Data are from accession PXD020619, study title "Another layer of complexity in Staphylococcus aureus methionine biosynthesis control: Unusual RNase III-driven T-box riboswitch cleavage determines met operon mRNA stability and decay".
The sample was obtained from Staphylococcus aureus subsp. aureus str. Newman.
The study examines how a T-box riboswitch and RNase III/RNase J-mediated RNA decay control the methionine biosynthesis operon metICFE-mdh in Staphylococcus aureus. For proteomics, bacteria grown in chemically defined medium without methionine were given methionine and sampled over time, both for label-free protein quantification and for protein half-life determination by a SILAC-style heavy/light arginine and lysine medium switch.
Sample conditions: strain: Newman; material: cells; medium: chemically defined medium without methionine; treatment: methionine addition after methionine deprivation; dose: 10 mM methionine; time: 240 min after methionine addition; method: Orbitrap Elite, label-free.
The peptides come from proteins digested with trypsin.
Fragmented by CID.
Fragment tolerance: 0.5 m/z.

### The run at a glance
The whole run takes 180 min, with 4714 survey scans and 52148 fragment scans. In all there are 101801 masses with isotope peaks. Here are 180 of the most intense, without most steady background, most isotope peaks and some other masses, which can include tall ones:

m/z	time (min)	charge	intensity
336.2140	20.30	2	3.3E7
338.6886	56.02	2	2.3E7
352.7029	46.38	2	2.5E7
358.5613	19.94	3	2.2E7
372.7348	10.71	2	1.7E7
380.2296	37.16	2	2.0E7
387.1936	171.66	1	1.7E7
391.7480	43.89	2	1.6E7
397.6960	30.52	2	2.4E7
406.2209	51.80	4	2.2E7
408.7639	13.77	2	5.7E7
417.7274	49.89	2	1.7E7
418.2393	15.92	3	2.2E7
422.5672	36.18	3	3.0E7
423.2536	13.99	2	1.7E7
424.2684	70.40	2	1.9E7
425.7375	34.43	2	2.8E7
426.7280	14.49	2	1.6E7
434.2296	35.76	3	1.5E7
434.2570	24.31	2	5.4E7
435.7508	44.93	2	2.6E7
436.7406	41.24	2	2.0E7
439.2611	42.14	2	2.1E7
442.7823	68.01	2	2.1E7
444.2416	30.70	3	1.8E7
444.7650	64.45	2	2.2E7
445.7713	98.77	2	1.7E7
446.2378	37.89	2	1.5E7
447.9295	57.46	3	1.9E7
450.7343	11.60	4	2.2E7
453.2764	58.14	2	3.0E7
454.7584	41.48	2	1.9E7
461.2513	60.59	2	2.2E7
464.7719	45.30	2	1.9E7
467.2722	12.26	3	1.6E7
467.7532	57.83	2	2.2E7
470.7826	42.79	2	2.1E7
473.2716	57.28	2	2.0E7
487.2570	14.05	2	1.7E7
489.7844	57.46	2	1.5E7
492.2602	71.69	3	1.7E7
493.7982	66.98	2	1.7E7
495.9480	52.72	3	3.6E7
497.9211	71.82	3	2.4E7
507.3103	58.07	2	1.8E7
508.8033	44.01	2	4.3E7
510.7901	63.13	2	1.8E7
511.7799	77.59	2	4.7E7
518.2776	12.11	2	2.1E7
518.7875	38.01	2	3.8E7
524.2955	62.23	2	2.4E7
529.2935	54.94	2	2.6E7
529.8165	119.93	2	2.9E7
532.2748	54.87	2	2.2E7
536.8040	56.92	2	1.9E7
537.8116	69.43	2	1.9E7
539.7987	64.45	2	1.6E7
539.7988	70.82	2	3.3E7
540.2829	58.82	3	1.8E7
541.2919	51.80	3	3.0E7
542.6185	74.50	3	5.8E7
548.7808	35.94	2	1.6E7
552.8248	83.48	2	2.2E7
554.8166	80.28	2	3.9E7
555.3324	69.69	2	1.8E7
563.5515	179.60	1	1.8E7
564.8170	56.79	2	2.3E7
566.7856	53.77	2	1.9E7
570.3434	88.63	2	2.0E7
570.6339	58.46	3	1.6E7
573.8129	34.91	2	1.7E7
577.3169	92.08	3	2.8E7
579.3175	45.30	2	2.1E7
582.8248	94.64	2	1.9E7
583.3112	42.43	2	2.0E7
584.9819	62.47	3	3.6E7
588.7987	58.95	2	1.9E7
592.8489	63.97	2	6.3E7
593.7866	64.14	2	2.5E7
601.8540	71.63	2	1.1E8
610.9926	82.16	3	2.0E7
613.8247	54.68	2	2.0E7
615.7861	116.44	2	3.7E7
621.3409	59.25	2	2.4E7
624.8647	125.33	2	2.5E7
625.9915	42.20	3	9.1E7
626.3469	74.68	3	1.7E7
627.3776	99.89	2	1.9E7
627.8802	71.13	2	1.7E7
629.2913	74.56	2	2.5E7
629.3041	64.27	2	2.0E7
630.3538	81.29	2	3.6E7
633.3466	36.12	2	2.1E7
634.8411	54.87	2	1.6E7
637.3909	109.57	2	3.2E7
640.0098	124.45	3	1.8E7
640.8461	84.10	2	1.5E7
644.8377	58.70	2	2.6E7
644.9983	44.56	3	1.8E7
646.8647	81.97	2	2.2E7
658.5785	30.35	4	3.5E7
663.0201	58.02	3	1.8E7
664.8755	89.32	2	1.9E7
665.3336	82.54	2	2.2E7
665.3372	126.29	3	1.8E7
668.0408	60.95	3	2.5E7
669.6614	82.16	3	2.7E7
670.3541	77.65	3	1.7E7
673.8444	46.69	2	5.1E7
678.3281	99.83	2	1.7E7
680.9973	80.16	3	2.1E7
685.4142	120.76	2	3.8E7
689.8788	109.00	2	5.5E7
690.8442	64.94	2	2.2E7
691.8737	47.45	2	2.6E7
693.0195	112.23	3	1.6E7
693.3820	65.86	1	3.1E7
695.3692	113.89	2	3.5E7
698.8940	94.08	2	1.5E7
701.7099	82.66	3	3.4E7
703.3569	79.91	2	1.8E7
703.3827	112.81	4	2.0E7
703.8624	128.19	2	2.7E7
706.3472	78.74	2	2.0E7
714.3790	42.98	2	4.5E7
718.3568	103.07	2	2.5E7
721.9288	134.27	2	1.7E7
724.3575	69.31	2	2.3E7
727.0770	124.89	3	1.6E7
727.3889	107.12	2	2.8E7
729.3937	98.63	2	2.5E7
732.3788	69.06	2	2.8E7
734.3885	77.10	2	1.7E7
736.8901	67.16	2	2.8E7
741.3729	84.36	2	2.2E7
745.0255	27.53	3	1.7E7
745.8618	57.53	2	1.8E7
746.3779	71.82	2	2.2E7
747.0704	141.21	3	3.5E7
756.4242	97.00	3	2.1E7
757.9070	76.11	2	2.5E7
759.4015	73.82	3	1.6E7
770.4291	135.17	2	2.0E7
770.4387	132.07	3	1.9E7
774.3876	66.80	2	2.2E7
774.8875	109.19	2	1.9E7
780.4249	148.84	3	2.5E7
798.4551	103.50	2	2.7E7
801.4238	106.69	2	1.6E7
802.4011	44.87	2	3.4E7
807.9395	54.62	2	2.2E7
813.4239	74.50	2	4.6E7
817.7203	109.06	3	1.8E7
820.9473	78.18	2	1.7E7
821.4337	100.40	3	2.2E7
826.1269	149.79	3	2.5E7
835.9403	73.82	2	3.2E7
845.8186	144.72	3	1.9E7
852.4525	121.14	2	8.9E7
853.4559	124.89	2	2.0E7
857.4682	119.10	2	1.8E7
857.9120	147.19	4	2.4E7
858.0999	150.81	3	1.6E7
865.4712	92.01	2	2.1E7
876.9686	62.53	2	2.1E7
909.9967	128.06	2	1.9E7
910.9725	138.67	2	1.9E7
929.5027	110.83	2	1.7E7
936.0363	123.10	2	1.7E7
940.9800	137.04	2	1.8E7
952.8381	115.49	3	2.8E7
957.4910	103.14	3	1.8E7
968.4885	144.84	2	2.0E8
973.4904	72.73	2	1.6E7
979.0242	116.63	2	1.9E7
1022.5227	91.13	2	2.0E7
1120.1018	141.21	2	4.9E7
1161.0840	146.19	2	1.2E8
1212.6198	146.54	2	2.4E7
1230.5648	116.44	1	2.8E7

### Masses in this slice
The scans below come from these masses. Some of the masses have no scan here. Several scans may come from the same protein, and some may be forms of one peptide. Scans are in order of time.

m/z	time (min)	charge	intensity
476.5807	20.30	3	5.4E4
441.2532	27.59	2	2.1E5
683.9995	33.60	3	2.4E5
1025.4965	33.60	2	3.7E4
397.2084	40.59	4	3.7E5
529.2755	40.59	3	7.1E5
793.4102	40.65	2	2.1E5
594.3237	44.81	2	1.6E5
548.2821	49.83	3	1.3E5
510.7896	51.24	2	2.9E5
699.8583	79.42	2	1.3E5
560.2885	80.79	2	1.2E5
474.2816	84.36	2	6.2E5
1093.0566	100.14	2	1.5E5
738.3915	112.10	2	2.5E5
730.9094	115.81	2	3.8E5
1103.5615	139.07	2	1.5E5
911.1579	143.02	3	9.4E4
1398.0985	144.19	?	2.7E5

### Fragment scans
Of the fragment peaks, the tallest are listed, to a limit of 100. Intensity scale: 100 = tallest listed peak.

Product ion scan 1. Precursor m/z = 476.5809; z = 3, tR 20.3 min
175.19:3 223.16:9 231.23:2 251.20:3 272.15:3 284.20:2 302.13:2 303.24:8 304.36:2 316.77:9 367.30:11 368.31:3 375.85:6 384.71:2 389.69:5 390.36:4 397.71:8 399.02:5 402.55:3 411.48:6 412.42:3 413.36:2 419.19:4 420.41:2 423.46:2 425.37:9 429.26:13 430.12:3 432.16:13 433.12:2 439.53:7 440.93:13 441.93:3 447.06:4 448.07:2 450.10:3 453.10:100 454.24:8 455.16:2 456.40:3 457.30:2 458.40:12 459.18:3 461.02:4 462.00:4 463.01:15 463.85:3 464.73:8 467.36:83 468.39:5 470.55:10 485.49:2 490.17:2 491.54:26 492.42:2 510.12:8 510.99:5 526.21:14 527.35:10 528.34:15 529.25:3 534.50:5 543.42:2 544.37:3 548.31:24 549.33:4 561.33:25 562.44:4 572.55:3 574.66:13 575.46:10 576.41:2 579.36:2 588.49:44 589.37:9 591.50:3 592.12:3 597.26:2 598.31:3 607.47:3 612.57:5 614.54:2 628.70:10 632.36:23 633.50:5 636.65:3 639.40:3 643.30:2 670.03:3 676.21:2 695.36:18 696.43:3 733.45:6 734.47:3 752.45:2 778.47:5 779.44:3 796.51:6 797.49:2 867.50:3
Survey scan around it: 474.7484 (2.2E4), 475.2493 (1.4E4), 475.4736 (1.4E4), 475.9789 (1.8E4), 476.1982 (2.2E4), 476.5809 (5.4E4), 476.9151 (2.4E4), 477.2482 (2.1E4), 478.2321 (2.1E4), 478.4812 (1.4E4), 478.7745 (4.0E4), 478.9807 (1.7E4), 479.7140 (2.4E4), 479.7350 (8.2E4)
Match: RVYEFTAEEKR
Est. probability: 0.99
Not ruled out: none in contention
Explained peaks: y1 (175.19), y2 (303.24), y4 (561.33), y5 (632.36), y5++ (316.77), y6 (733.45), y6++ (367.30), y7++ (440.93), b3 (419.19), b4 (548.31), b5 (695.36), b6 (796.51), b7 (867.50), b7-H2O++ (425.37), precursor-H2O+++ (470.55), b4 iso1 (549.33), y4 iso1 (562.44), y5 iso1 (633.50), b5 iso1 (696.43), y6 iso1 (734.47), b6 iso1 (797.49)

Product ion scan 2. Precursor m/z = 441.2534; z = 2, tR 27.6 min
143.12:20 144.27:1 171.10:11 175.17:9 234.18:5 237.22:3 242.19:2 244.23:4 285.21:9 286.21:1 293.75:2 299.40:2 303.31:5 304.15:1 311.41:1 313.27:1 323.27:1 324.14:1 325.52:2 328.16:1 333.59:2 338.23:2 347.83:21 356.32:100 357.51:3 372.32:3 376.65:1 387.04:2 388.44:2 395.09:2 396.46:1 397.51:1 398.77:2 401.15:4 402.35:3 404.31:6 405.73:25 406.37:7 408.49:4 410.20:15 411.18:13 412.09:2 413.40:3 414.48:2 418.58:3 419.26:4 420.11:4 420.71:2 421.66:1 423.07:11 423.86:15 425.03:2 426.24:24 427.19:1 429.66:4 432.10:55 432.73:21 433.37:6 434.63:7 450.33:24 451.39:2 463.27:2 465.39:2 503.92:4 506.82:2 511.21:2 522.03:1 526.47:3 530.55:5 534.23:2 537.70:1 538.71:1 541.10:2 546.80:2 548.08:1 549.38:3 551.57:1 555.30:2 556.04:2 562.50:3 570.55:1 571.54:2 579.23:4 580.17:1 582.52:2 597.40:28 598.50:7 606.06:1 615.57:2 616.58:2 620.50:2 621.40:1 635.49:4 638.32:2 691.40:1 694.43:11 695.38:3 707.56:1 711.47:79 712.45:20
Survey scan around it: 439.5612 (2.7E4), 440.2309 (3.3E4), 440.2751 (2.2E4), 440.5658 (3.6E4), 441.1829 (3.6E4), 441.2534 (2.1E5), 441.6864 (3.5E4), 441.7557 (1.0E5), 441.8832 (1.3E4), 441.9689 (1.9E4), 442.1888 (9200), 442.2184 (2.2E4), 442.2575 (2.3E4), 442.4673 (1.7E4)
Match: AVNFFKR
Est. probability: 0.99
Not ruled out: none in contention
Explained peaks: y1 (175.17), y2 (303.31), y3 (450.33), y4 (597.40), y5 (711.47), y5++ (356.32), y6++ (405.73), b2 (171.10), b3 (285.21), y5-NH3 (694.43), a2 (143.12), a4 (404.31), precursor-H2O++ (432.10), y3 iso1 (451.39), y4 iso1 (598.50), y5-NH3 iso1 (695.38), y5 iso1 (712.45)

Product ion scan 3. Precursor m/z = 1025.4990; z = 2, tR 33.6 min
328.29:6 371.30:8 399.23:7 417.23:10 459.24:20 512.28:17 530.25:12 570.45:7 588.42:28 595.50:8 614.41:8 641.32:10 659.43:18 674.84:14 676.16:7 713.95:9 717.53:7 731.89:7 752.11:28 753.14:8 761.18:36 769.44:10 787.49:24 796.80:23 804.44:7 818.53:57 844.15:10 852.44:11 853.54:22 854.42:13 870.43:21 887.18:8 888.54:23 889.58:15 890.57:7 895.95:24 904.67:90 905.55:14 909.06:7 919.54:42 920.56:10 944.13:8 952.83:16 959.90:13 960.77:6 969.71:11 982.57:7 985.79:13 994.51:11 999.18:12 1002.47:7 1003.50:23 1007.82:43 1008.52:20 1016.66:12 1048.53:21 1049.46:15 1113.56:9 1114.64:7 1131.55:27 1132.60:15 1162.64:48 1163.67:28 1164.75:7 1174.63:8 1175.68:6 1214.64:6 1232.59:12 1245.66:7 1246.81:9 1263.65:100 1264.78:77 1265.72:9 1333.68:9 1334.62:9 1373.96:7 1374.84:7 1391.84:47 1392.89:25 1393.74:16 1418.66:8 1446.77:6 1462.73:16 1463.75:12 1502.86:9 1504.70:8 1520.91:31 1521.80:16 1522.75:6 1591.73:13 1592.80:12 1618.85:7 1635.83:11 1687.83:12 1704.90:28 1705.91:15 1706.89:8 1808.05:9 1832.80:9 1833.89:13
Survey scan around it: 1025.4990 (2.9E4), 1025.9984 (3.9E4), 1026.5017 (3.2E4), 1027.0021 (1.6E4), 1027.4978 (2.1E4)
Match: IETADEKTNETTEEIQAK
Est. probability: 0.99
Not ruled out: none in contention
Explained peaks: y4 (459.24), y5 (588.42), y6 (717.53), y7 (818.53), y8 (919.54), y9 (1048.53), y10 (1162.64), y11 (1263.65), y12 (1391.84), y13 (1520.91), y13++ (761.18), y14 (1635.83), y16 (1808.05), y16++ (904.67), b5 (530.25), b6 (659.43), b7 (787.49), b8 (888.54), b9 (1002.47), b10 (1131.55), b11 (1232.59), b12 (1333.68), b13 (1462.73), b13++ (731.89), b14 (1591.73), b15 (1704.90), b16 (1832.80), y3-H2O (328.29), y5-H2O (570.45), y11-H2O (1245.66), y12-NH3 (1374.84), y13-H2O (1502.86), y14-NH3 (1618.85), b5-H2O (512.28), b6-H2O (641.32), b7-H2O (769.44), b8-H2O (870.43), b10-H2O (1113.56), b11-H2O (1214.64), b15-NH3 (1687.83), precursor-H2O++ (1016.66), b8 iso1 (889.58), y8 iso1 (920.56), y9 iso1 (1049.46), b10 iso1 (1132.60), y10 iso1 (1163.67), y11 iso1 (1264.78), b12 iso1 (1334.62), y12 iso1 (1392.89), b13 iso1 (1463.75), y13 iso1 (1521.80), b14 iso1 (1592.80), b15 iso1 (1705.91), b16 iso1 (1833.89)

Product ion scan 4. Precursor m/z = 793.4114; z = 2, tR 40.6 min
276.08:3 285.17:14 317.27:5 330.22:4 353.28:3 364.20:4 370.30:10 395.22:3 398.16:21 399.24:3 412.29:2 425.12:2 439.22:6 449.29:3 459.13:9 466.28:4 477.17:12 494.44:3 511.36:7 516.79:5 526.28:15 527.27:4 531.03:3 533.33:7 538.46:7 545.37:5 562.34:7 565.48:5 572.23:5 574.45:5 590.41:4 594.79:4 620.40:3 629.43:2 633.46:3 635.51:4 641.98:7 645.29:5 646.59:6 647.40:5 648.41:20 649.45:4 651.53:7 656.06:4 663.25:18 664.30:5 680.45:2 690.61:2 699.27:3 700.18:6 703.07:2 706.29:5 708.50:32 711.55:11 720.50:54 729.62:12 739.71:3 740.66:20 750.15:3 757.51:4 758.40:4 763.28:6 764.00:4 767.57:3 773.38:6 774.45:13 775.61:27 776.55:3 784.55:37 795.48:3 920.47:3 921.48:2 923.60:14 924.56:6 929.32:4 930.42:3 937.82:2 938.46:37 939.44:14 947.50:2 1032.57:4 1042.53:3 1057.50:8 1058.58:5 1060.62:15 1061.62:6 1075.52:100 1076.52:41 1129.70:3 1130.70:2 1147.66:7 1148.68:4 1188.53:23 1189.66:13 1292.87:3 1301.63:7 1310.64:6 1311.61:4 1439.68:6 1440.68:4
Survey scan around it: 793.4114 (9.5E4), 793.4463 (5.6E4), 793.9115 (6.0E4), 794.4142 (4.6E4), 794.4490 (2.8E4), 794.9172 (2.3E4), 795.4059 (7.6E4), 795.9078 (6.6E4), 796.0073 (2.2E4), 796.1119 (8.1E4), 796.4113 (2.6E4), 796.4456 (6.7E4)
Match: AVNLIHFQHSYEK
Est. probability: 0.99
Not ruled out: none in contention
Explained peaks: y2 (276.08), y3 (439.22), y4 (526.28), y5 (663.25), y7 (938.46), y8 (1075.52), y9 (1188.53), y10 (1301.63), y11++ (708.50), b3 (285.17), b5 (511.36), b6 (648.41), b7 (795.48), b8 (923.60), b9 (1060.62), b10 (1147.66), b11 (1310.64), b12 (1439.68), b12++ (720.50), y5-H2O (645.29), y6-H2O (773.38), y6-NH3 (774.45), y7-H2O (920.47), y8-H2O (1057.50), b9-H2O (1042.53), b10-H2O (1129.70), b12-H2O++ (711.55), a4 (370.30), a6 (620.40), a9 (1032.57), b4 or b7++ (398.16), precursor-H2O++ (784.55), y4 iso1 (527.27), b6 iso1 (649.45), y5 iso1 (664.30), b8 iso1 (924.56), y7 iso1 (939.44), b9 iso1 (1061.62), y8 iso1 (1076.52), b10 iso1 (1148.68), y9 iso1 (1189.66), b11 iso1 (1311.61), b12 iso1 (1440.68)

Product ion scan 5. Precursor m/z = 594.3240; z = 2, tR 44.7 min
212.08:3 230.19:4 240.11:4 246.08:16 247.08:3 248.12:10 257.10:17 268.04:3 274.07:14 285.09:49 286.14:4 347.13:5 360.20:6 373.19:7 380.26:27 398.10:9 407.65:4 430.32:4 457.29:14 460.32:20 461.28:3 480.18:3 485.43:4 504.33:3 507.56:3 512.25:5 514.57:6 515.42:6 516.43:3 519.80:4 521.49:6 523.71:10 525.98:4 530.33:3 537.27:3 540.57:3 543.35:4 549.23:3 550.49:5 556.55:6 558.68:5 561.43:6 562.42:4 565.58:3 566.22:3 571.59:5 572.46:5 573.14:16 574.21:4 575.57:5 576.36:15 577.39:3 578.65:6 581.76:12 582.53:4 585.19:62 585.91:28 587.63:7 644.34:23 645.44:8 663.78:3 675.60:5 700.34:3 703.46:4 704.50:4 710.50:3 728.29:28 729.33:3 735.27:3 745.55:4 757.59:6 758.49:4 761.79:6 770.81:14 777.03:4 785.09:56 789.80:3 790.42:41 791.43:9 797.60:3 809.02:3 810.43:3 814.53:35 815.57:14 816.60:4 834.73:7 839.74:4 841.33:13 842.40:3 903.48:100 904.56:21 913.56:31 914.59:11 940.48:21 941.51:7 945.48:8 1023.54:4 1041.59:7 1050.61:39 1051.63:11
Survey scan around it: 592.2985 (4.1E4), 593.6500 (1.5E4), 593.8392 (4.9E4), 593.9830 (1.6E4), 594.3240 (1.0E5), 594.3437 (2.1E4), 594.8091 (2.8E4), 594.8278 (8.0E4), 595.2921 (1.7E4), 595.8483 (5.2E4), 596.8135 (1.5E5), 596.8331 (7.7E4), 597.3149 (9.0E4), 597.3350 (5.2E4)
Match: HFISQDIVTK
Est. probability: 0.99
Not ruled out: none in contention
Explained peaks: y2 (248.12), y3 (347.13), y4 (460.32), y6 (703.46), y7 (790.42), y8 (903.48), y9 (1050.61), b2 (285.09), b3 (398.10), b6 (728.29), b7 (841.33), b8 (940.48), b9 (1041.59), b3-H2O (380.26), b9-H2O (1023.54), a2 (257.10), a4 (457.29), a6 (700.34), precursor-H2O++ (585.19), y4 iso1 (461.28), b6 iso1 (729.33), y7 iso1 (791.43), b7 iso1 (842.40), y8 iso1 (904.56), b8 iso1 (941.51), y9 iso1 (1051.63)

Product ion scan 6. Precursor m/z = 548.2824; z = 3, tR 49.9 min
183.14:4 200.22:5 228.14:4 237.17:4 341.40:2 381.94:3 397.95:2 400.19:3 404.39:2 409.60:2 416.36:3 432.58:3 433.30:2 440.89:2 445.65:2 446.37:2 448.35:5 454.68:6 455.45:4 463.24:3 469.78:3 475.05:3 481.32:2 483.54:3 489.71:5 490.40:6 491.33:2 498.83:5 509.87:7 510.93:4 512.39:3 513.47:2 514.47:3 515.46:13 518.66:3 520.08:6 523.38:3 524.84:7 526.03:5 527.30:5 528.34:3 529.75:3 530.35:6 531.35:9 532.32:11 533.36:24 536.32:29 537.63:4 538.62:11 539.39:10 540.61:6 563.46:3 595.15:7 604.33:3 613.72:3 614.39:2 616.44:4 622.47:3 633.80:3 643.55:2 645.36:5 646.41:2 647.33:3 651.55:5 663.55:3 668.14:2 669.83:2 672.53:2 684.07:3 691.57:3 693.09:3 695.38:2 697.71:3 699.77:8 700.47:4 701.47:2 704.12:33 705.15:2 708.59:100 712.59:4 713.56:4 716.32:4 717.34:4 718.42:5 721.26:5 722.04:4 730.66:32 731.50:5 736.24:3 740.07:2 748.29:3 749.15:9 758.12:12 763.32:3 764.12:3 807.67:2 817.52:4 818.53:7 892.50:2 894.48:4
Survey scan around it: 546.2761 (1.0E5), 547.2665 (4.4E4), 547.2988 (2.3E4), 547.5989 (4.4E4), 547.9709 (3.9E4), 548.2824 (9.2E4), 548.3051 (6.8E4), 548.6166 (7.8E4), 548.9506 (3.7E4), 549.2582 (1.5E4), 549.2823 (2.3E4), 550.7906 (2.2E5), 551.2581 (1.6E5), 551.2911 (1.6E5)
Match: (+57.02)-AVNLIHFQHSYEK
Est. probability: 0.85
Not ruled out: none in contention
Explained peaks: y8++ (538.62), y11++ (708.59), y12++ (758.12), b2 (228.14), y11-H2O++ or y11-NH3++ (699.77), b12++ or y12-H2O++ (749.15)

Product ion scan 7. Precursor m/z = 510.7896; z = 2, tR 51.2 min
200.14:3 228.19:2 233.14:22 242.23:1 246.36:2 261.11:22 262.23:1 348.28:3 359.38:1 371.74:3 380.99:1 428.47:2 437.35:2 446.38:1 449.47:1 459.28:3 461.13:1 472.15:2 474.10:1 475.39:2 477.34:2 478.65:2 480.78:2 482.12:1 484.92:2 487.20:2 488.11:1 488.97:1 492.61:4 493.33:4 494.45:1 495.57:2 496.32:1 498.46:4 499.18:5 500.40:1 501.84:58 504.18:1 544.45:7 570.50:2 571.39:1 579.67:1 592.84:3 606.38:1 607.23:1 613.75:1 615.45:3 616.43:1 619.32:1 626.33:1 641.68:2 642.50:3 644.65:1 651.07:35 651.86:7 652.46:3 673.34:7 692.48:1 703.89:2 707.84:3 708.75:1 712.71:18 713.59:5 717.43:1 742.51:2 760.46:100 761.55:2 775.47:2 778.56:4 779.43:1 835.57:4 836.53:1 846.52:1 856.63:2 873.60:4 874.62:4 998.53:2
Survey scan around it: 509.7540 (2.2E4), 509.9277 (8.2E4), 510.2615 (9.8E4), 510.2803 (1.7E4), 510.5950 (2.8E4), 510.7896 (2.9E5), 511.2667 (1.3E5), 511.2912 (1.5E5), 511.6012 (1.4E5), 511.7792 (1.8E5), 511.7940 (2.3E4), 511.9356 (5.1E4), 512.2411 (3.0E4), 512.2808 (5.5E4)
Match: FLSEGQIVK
Est. probability: 0.99
Not ruled out: none in contention
Explained peaks: y5 (544.45), y7 (760.46), y8 (873.60), y8++ (437.35), b2 (261.11), b3 (348.28), b4 (477.34), y2-H2O (228.19), b4-H2O (459.28), a2 (233.14), precursor-H2O++ (501.84), y7 iso1 (761.55)

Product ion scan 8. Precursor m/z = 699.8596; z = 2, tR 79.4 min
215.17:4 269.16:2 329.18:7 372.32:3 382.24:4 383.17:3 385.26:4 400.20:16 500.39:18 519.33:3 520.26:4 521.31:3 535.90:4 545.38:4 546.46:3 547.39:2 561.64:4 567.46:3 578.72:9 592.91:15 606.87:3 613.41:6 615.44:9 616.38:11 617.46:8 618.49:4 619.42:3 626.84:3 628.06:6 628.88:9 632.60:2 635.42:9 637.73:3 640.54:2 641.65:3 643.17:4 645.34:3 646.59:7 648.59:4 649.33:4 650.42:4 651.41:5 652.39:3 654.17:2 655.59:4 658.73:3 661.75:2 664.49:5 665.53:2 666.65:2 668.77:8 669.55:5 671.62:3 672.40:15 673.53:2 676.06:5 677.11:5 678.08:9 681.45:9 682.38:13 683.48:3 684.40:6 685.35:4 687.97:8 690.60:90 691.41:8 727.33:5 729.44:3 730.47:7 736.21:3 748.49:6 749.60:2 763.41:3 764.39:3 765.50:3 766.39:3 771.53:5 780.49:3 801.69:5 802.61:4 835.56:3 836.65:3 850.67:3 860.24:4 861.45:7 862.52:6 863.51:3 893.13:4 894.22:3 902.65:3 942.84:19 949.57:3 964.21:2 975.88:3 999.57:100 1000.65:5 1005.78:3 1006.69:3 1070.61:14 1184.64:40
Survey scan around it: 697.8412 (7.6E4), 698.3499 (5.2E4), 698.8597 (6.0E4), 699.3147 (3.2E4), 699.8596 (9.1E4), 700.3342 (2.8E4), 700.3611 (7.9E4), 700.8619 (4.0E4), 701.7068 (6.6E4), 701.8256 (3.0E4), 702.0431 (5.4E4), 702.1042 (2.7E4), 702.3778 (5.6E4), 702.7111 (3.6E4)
Match: unknown

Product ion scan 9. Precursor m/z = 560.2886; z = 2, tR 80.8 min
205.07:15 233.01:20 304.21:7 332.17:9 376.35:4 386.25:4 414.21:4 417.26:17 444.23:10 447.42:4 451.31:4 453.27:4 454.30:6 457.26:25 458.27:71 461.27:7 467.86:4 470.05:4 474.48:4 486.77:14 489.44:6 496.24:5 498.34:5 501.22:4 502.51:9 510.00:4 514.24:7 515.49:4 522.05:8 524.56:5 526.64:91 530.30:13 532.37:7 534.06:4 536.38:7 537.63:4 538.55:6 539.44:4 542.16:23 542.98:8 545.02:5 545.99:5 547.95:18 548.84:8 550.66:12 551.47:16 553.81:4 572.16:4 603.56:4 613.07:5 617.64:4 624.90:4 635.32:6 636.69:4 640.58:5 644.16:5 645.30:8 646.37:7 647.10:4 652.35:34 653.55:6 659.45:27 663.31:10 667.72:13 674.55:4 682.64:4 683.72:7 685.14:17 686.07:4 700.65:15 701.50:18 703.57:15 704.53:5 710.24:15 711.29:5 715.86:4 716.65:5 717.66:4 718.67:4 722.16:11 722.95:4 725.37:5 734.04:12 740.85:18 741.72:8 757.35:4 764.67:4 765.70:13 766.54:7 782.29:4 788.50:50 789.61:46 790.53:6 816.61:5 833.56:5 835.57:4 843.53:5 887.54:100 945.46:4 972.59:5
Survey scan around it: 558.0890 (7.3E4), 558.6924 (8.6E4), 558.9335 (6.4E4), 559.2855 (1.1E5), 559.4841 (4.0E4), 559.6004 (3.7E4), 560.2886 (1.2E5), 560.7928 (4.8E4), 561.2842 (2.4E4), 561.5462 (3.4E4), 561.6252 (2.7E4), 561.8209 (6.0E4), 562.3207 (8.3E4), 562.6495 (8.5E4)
Match: TMVEELIER
Est. probability: 0.99
Not ruled out: none in contention
Explained peaks: y3 (417.26), y4 (530.30), y5 (659.45), y6 (788.50), y7 (887.54), b2 (233.01), b3 (332.17), b4 (461.27), b8 (945.46), a2 (205.07), y7++ or b4-NH3 (444.23), precursor-H2O++ (551.47)

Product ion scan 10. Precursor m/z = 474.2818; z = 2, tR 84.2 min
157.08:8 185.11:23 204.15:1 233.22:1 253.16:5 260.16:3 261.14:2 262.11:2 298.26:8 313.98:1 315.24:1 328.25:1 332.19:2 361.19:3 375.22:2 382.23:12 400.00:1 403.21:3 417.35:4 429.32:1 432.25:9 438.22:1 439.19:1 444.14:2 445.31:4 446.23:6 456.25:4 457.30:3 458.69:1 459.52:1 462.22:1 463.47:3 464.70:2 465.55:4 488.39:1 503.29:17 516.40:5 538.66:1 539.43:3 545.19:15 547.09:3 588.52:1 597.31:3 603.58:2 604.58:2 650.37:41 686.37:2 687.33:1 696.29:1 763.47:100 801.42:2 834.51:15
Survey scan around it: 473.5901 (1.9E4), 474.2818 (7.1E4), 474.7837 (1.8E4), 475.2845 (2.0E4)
Match: IALFAGIDK
Est. probability: 0.99
Not ruled out: none in contention
Explained peaks: y3 (375.22), y4 (432.25), y5 (503.29), y6 (650.37), y7 (763.47), y7++ (382.23), y8 (834.51), b2 (185.11), b3 (298.26), b4 (445.31), b5 (516.40), b7 (686.37), b8 (801.42), a2 (157.08), a4 (417.35), b7 iso1 (687.33)

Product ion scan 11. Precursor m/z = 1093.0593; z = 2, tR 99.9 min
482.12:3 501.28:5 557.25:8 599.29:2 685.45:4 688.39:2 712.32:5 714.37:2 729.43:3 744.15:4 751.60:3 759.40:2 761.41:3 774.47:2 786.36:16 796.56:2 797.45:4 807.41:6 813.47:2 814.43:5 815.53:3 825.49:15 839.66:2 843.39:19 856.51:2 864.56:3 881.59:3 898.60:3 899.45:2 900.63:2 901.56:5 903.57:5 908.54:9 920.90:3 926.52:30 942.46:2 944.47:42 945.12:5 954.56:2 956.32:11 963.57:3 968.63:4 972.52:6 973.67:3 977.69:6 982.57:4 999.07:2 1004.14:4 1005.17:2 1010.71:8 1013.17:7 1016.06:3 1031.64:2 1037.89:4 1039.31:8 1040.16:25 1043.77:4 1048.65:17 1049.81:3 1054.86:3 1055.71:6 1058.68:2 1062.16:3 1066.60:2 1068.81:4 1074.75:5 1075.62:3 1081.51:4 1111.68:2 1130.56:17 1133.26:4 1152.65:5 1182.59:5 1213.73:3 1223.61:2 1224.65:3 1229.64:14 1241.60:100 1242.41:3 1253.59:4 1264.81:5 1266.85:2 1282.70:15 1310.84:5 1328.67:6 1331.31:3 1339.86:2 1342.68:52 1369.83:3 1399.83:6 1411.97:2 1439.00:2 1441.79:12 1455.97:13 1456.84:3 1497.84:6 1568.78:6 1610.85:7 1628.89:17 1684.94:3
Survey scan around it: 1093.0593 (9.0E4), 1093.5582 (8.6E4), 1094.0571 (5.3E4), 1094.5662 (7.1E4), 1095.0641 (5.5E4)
Match: EKETEIITPQISQMPVEAAA
Est. probability: 0.99
Not ruled out: none in contention
Explained peaks: y6 (557.25), y7 (688.39), y9 (903.57), y12 (1241.60), y13 (1342.68), y15 (1568.78), b7 (843.39), b8 (944.47), b11 (1282.70), b12 (1369.83), b13 (1497.84), b14 (1628.89), b19++ (1048.65), y12-H2O (1223.61), y12-NH3 (1224.65), b5-H2O (599.29), b6-H2O (712.32), b7-H2O (825.49), b8-H2O (926.52), b10-NH3 (1152.65), b14-H2O (1610.85), y12 iso1 (1242.41)

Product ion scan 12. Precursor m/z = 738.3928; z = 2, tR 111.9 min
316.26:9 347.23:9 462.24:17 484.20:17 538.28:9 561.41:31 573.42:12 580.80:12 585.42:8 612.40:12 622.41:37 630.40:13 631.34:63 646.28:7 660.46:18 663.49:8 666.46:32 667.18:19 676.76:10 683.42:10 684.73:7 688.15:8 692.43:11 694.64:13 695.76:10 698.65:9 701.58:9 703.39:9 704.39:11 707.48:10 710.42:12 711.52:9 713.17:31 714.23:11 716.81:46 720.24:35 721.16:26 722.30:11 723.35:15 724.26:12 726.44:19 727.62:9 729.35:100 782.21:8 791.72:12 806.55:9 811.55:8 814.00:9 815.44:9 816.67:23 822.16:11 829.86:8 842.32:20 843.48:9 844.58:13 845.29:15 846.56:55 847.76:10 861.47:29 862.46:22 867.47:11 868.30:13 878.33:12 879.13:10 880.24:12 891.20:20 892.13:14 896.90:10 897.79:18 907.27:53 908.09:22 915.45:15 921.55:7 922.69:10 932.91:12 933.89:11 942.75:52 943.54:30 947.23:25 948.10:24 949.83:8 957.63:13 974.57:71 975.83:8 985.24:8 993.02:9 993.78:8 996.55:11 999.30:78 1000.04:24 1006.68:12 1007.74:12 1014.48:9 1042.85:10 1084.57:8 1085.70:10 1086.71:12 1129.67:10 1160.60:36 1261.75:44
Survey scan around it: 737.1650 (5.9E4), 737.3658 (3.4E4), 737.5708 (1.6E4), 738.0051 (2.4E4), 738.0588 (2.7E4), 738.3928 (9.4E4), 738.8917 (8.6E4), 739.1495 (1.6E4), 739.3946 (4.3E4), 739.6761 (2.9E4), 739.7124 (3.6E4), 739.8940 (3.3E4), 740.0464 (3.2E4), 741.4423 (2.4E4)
Match: TLTWQDAVVDLSK
Est. probability: 0.99
Not ruled out: none in contention
Explained peaks: y3 (347.23), y4 (462.24), y5 (561.41), y6 (660.46), y8 (846.56), y9 (974.57), y10 (1160.60), y11 (1261.75), y11++ (631.34), y12++ (688.15), b3 (316.26), b5 (630.40), b8 (915.45), b10 (1129.67), b5-H2O (612.40), b9-H2O (996.55), precursor-H2O++ (729.35)

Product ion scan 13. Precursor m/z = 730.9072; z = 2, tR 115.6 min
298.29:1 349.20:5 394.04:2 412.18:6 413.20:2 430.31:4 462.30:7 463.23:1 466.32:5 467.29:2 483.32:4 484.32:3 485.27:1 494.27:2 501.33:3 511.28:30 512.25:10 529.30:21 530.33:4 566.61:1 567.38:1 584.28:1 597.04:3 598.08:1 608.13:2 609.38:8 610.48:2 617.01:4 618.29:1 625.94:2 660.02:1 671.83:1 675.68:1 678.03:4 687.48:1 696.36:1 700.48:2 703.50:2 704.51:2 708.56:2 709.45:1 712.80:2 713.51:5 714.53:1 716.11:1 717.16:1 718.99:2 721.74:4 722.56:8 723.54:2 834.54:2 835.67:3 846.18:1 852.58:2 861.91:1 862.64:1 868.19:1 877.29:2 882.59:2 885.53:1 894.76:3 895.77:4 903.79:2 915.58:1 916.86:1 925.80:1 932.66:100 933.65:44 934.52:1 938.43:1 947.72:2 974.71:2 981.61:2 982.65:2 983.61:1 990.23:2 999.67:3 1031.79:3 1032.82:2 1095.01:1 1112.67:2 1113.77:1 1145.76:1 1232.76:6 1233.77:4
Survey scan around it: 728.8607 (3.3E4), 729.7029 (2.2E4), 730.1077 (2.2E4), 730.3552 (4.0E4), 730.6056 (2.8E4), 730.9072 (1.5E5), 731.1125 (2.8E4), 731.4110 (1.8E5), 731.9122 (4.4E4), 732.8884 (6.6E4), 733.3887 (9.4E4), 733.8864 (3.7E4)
Match: EVSNVPILFLSSR
Est. probability: 0.99
Not ruled out: none in contention
Explained peaks: y3 (349.20), y4 (462.30), y5 (609.38), y8 (932.66), y9 (1031.79), y11 (1232.76), y11++ (617.01), b4 (430.31), b5 (529.30), b8 (852.58), b9 (999.67), b4-H2O (412.18), b5-H2O (511.28), a5 (501.33), y4 iso1 (463.23), b5 iso1 (530.33), y5 iso1 (610.48), y8 iso1 (933.65), y9 iso1 (1032.82), y11 iso1 (1233.77)

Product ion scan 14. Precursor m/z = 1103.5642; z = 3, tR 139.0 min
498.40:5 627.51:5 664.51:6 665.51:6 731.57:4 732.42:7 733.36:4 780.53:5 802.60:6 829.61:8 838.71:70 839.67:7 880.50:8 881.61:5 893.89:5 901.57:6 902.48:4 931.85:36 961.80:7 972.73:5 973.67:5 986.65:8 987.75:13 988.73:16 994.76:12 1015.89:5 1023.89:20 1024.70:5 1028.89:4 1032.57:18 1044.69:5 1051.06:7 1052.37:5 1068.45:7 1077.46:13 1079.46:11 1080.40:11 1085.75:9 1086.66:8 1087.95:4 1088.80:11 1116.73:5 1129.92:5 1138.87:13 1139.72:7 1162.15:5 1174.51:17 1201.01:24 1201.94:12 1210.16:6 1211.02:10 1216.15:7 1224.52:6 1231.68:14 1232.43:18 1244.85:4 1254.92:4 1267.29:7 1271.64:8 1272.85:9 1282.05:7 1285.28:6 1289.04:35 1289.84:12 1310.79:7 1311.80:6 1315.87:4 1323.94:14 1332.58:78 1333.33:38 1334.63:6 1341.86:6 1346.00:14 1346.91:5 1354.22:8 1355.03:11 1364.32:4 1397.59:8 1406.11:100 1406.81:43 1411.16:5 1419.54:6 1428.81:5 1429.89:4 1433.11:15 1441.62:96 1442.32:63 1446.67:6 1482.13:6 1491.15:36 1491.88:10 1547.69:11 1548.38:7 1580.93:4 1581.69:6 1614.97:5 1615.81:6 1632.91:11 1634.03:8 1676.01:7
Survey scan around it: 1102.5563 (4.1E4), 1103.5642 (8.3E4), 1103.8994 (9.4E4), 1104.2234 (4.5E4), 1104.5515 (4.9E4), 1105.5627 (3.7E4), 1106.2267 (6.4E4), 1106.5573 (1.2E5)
Match: unknown

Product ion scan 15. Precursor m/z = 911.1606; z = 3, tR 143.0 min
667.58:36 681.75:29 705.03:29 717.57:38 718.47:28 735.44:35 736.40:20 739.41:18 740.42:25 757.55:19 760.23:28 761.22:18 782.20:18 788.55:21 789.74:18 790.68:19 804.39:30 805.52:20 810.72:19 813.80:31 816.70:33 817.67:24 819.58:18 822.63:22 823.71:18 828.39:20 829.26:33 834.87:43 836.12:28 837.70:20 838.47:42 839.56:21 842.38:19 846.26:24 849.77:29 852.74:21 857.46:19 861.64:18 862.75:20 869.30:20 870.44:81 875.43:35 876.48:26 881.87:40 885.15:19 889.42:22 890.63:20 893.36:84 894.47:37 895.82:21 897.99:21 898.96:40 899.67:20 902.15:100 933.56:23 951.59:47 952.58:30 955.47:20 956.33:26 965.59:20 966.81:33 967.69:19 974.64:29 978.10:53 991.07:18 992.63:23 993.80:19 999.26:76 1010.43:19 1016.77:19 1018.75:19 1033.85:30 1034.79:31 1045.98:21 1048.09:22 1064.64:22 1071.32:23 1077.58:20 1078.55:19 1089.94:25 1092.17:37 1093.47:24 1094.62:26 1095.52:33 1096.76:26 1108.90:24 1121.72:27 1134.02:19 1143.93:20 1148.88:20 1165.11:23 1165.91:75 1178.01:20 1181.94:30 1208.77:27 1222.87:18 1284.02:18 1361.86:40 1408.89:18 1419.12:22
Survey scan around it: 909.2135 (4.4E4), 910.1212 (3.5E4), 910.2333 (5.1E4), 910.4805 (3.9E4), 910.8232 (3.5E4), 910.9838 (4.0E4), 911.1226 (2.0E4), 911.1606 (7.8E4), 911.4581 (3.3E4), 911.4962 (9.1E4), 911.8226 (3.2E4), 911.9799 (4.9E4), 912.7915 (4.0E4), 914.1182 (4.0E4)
Match: unidentified

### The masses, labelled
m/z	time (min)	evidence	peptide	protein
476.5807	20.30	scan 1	RVYEFTAEEKR	graR
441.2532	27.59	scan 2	AVNFFKR	Fibrinogen-binding protein (A0A0H3KCA1)
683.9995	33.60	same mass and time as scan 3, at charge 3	IETADEKTNETTEEIQAK	Dihydrolipoamide acetyltransferase component of pyruvate dehydrogenase complex (A0A0H3K8P0)
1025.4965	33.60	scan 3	IETADEKTNETTEEIQAK	Dihydrolipoamide acetyltransferase component of pyruvate dehydrogenase complex (A0A0H3K8P0)
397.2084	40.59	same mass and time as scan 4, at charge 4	AVNLIHFQHSYEK	Fibrinogen-binding protein (A0A0H3KCA1)
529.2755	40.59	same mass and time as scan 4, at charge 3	AVNLIHFQHSYEK	Fibrinogen-binding protein (A0A0H3KCA1)
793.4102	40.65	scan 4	AVNLIHFQHSYEK	Fibrinogen-binding protein (A0A0H3KCA1)
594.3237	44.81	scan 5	HFISQDIVTK	dnaB
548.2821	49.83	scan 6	(+57.02)-AVNLIHFQHSYEK	Fibrinogen-binding protein (A0A0H3KCA1)
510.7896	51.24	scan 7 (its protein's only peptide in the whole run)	FLSEGQIVK	S1 motif domain-containing protein (A0A0H3K7R9) (rests on one peptide)
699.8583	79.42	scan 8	no label	-
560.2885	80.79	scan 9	TMVEELIER	dnaB
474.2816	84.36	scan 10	IALFAGIDK	fabZ
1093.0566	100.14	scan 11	EKETEIITPQISQMPVEAAA	accB
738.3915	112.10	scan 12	TLTWQDAVVDLSK	graR
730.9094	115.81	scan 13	EVSNVPILFLSSR	graR
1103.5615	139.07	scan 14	no label	-
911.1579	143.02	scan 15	no label	-
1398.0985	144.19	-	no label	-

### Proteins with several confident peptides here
- Scans 1, 12 and 13: 3 peptides of Response regulator protein GraR (graR, A6QEW8). These scans cover residues 68-80 and 117-140 of its 224 residues.
- Scans 2, 4 and 6: 2 peptides of Fibrinogen-binding protein (NWMN_1066, A0A0H3KCA1). These scans cover residues 61-67 and 80-92 of its 109 residues.
- Scans 5 and 9: 2 peptides of Helicase loader DnaB (dnaB, A0A8G2M768). These scans cover residues 209-218 and 329-337 of its 466 residues.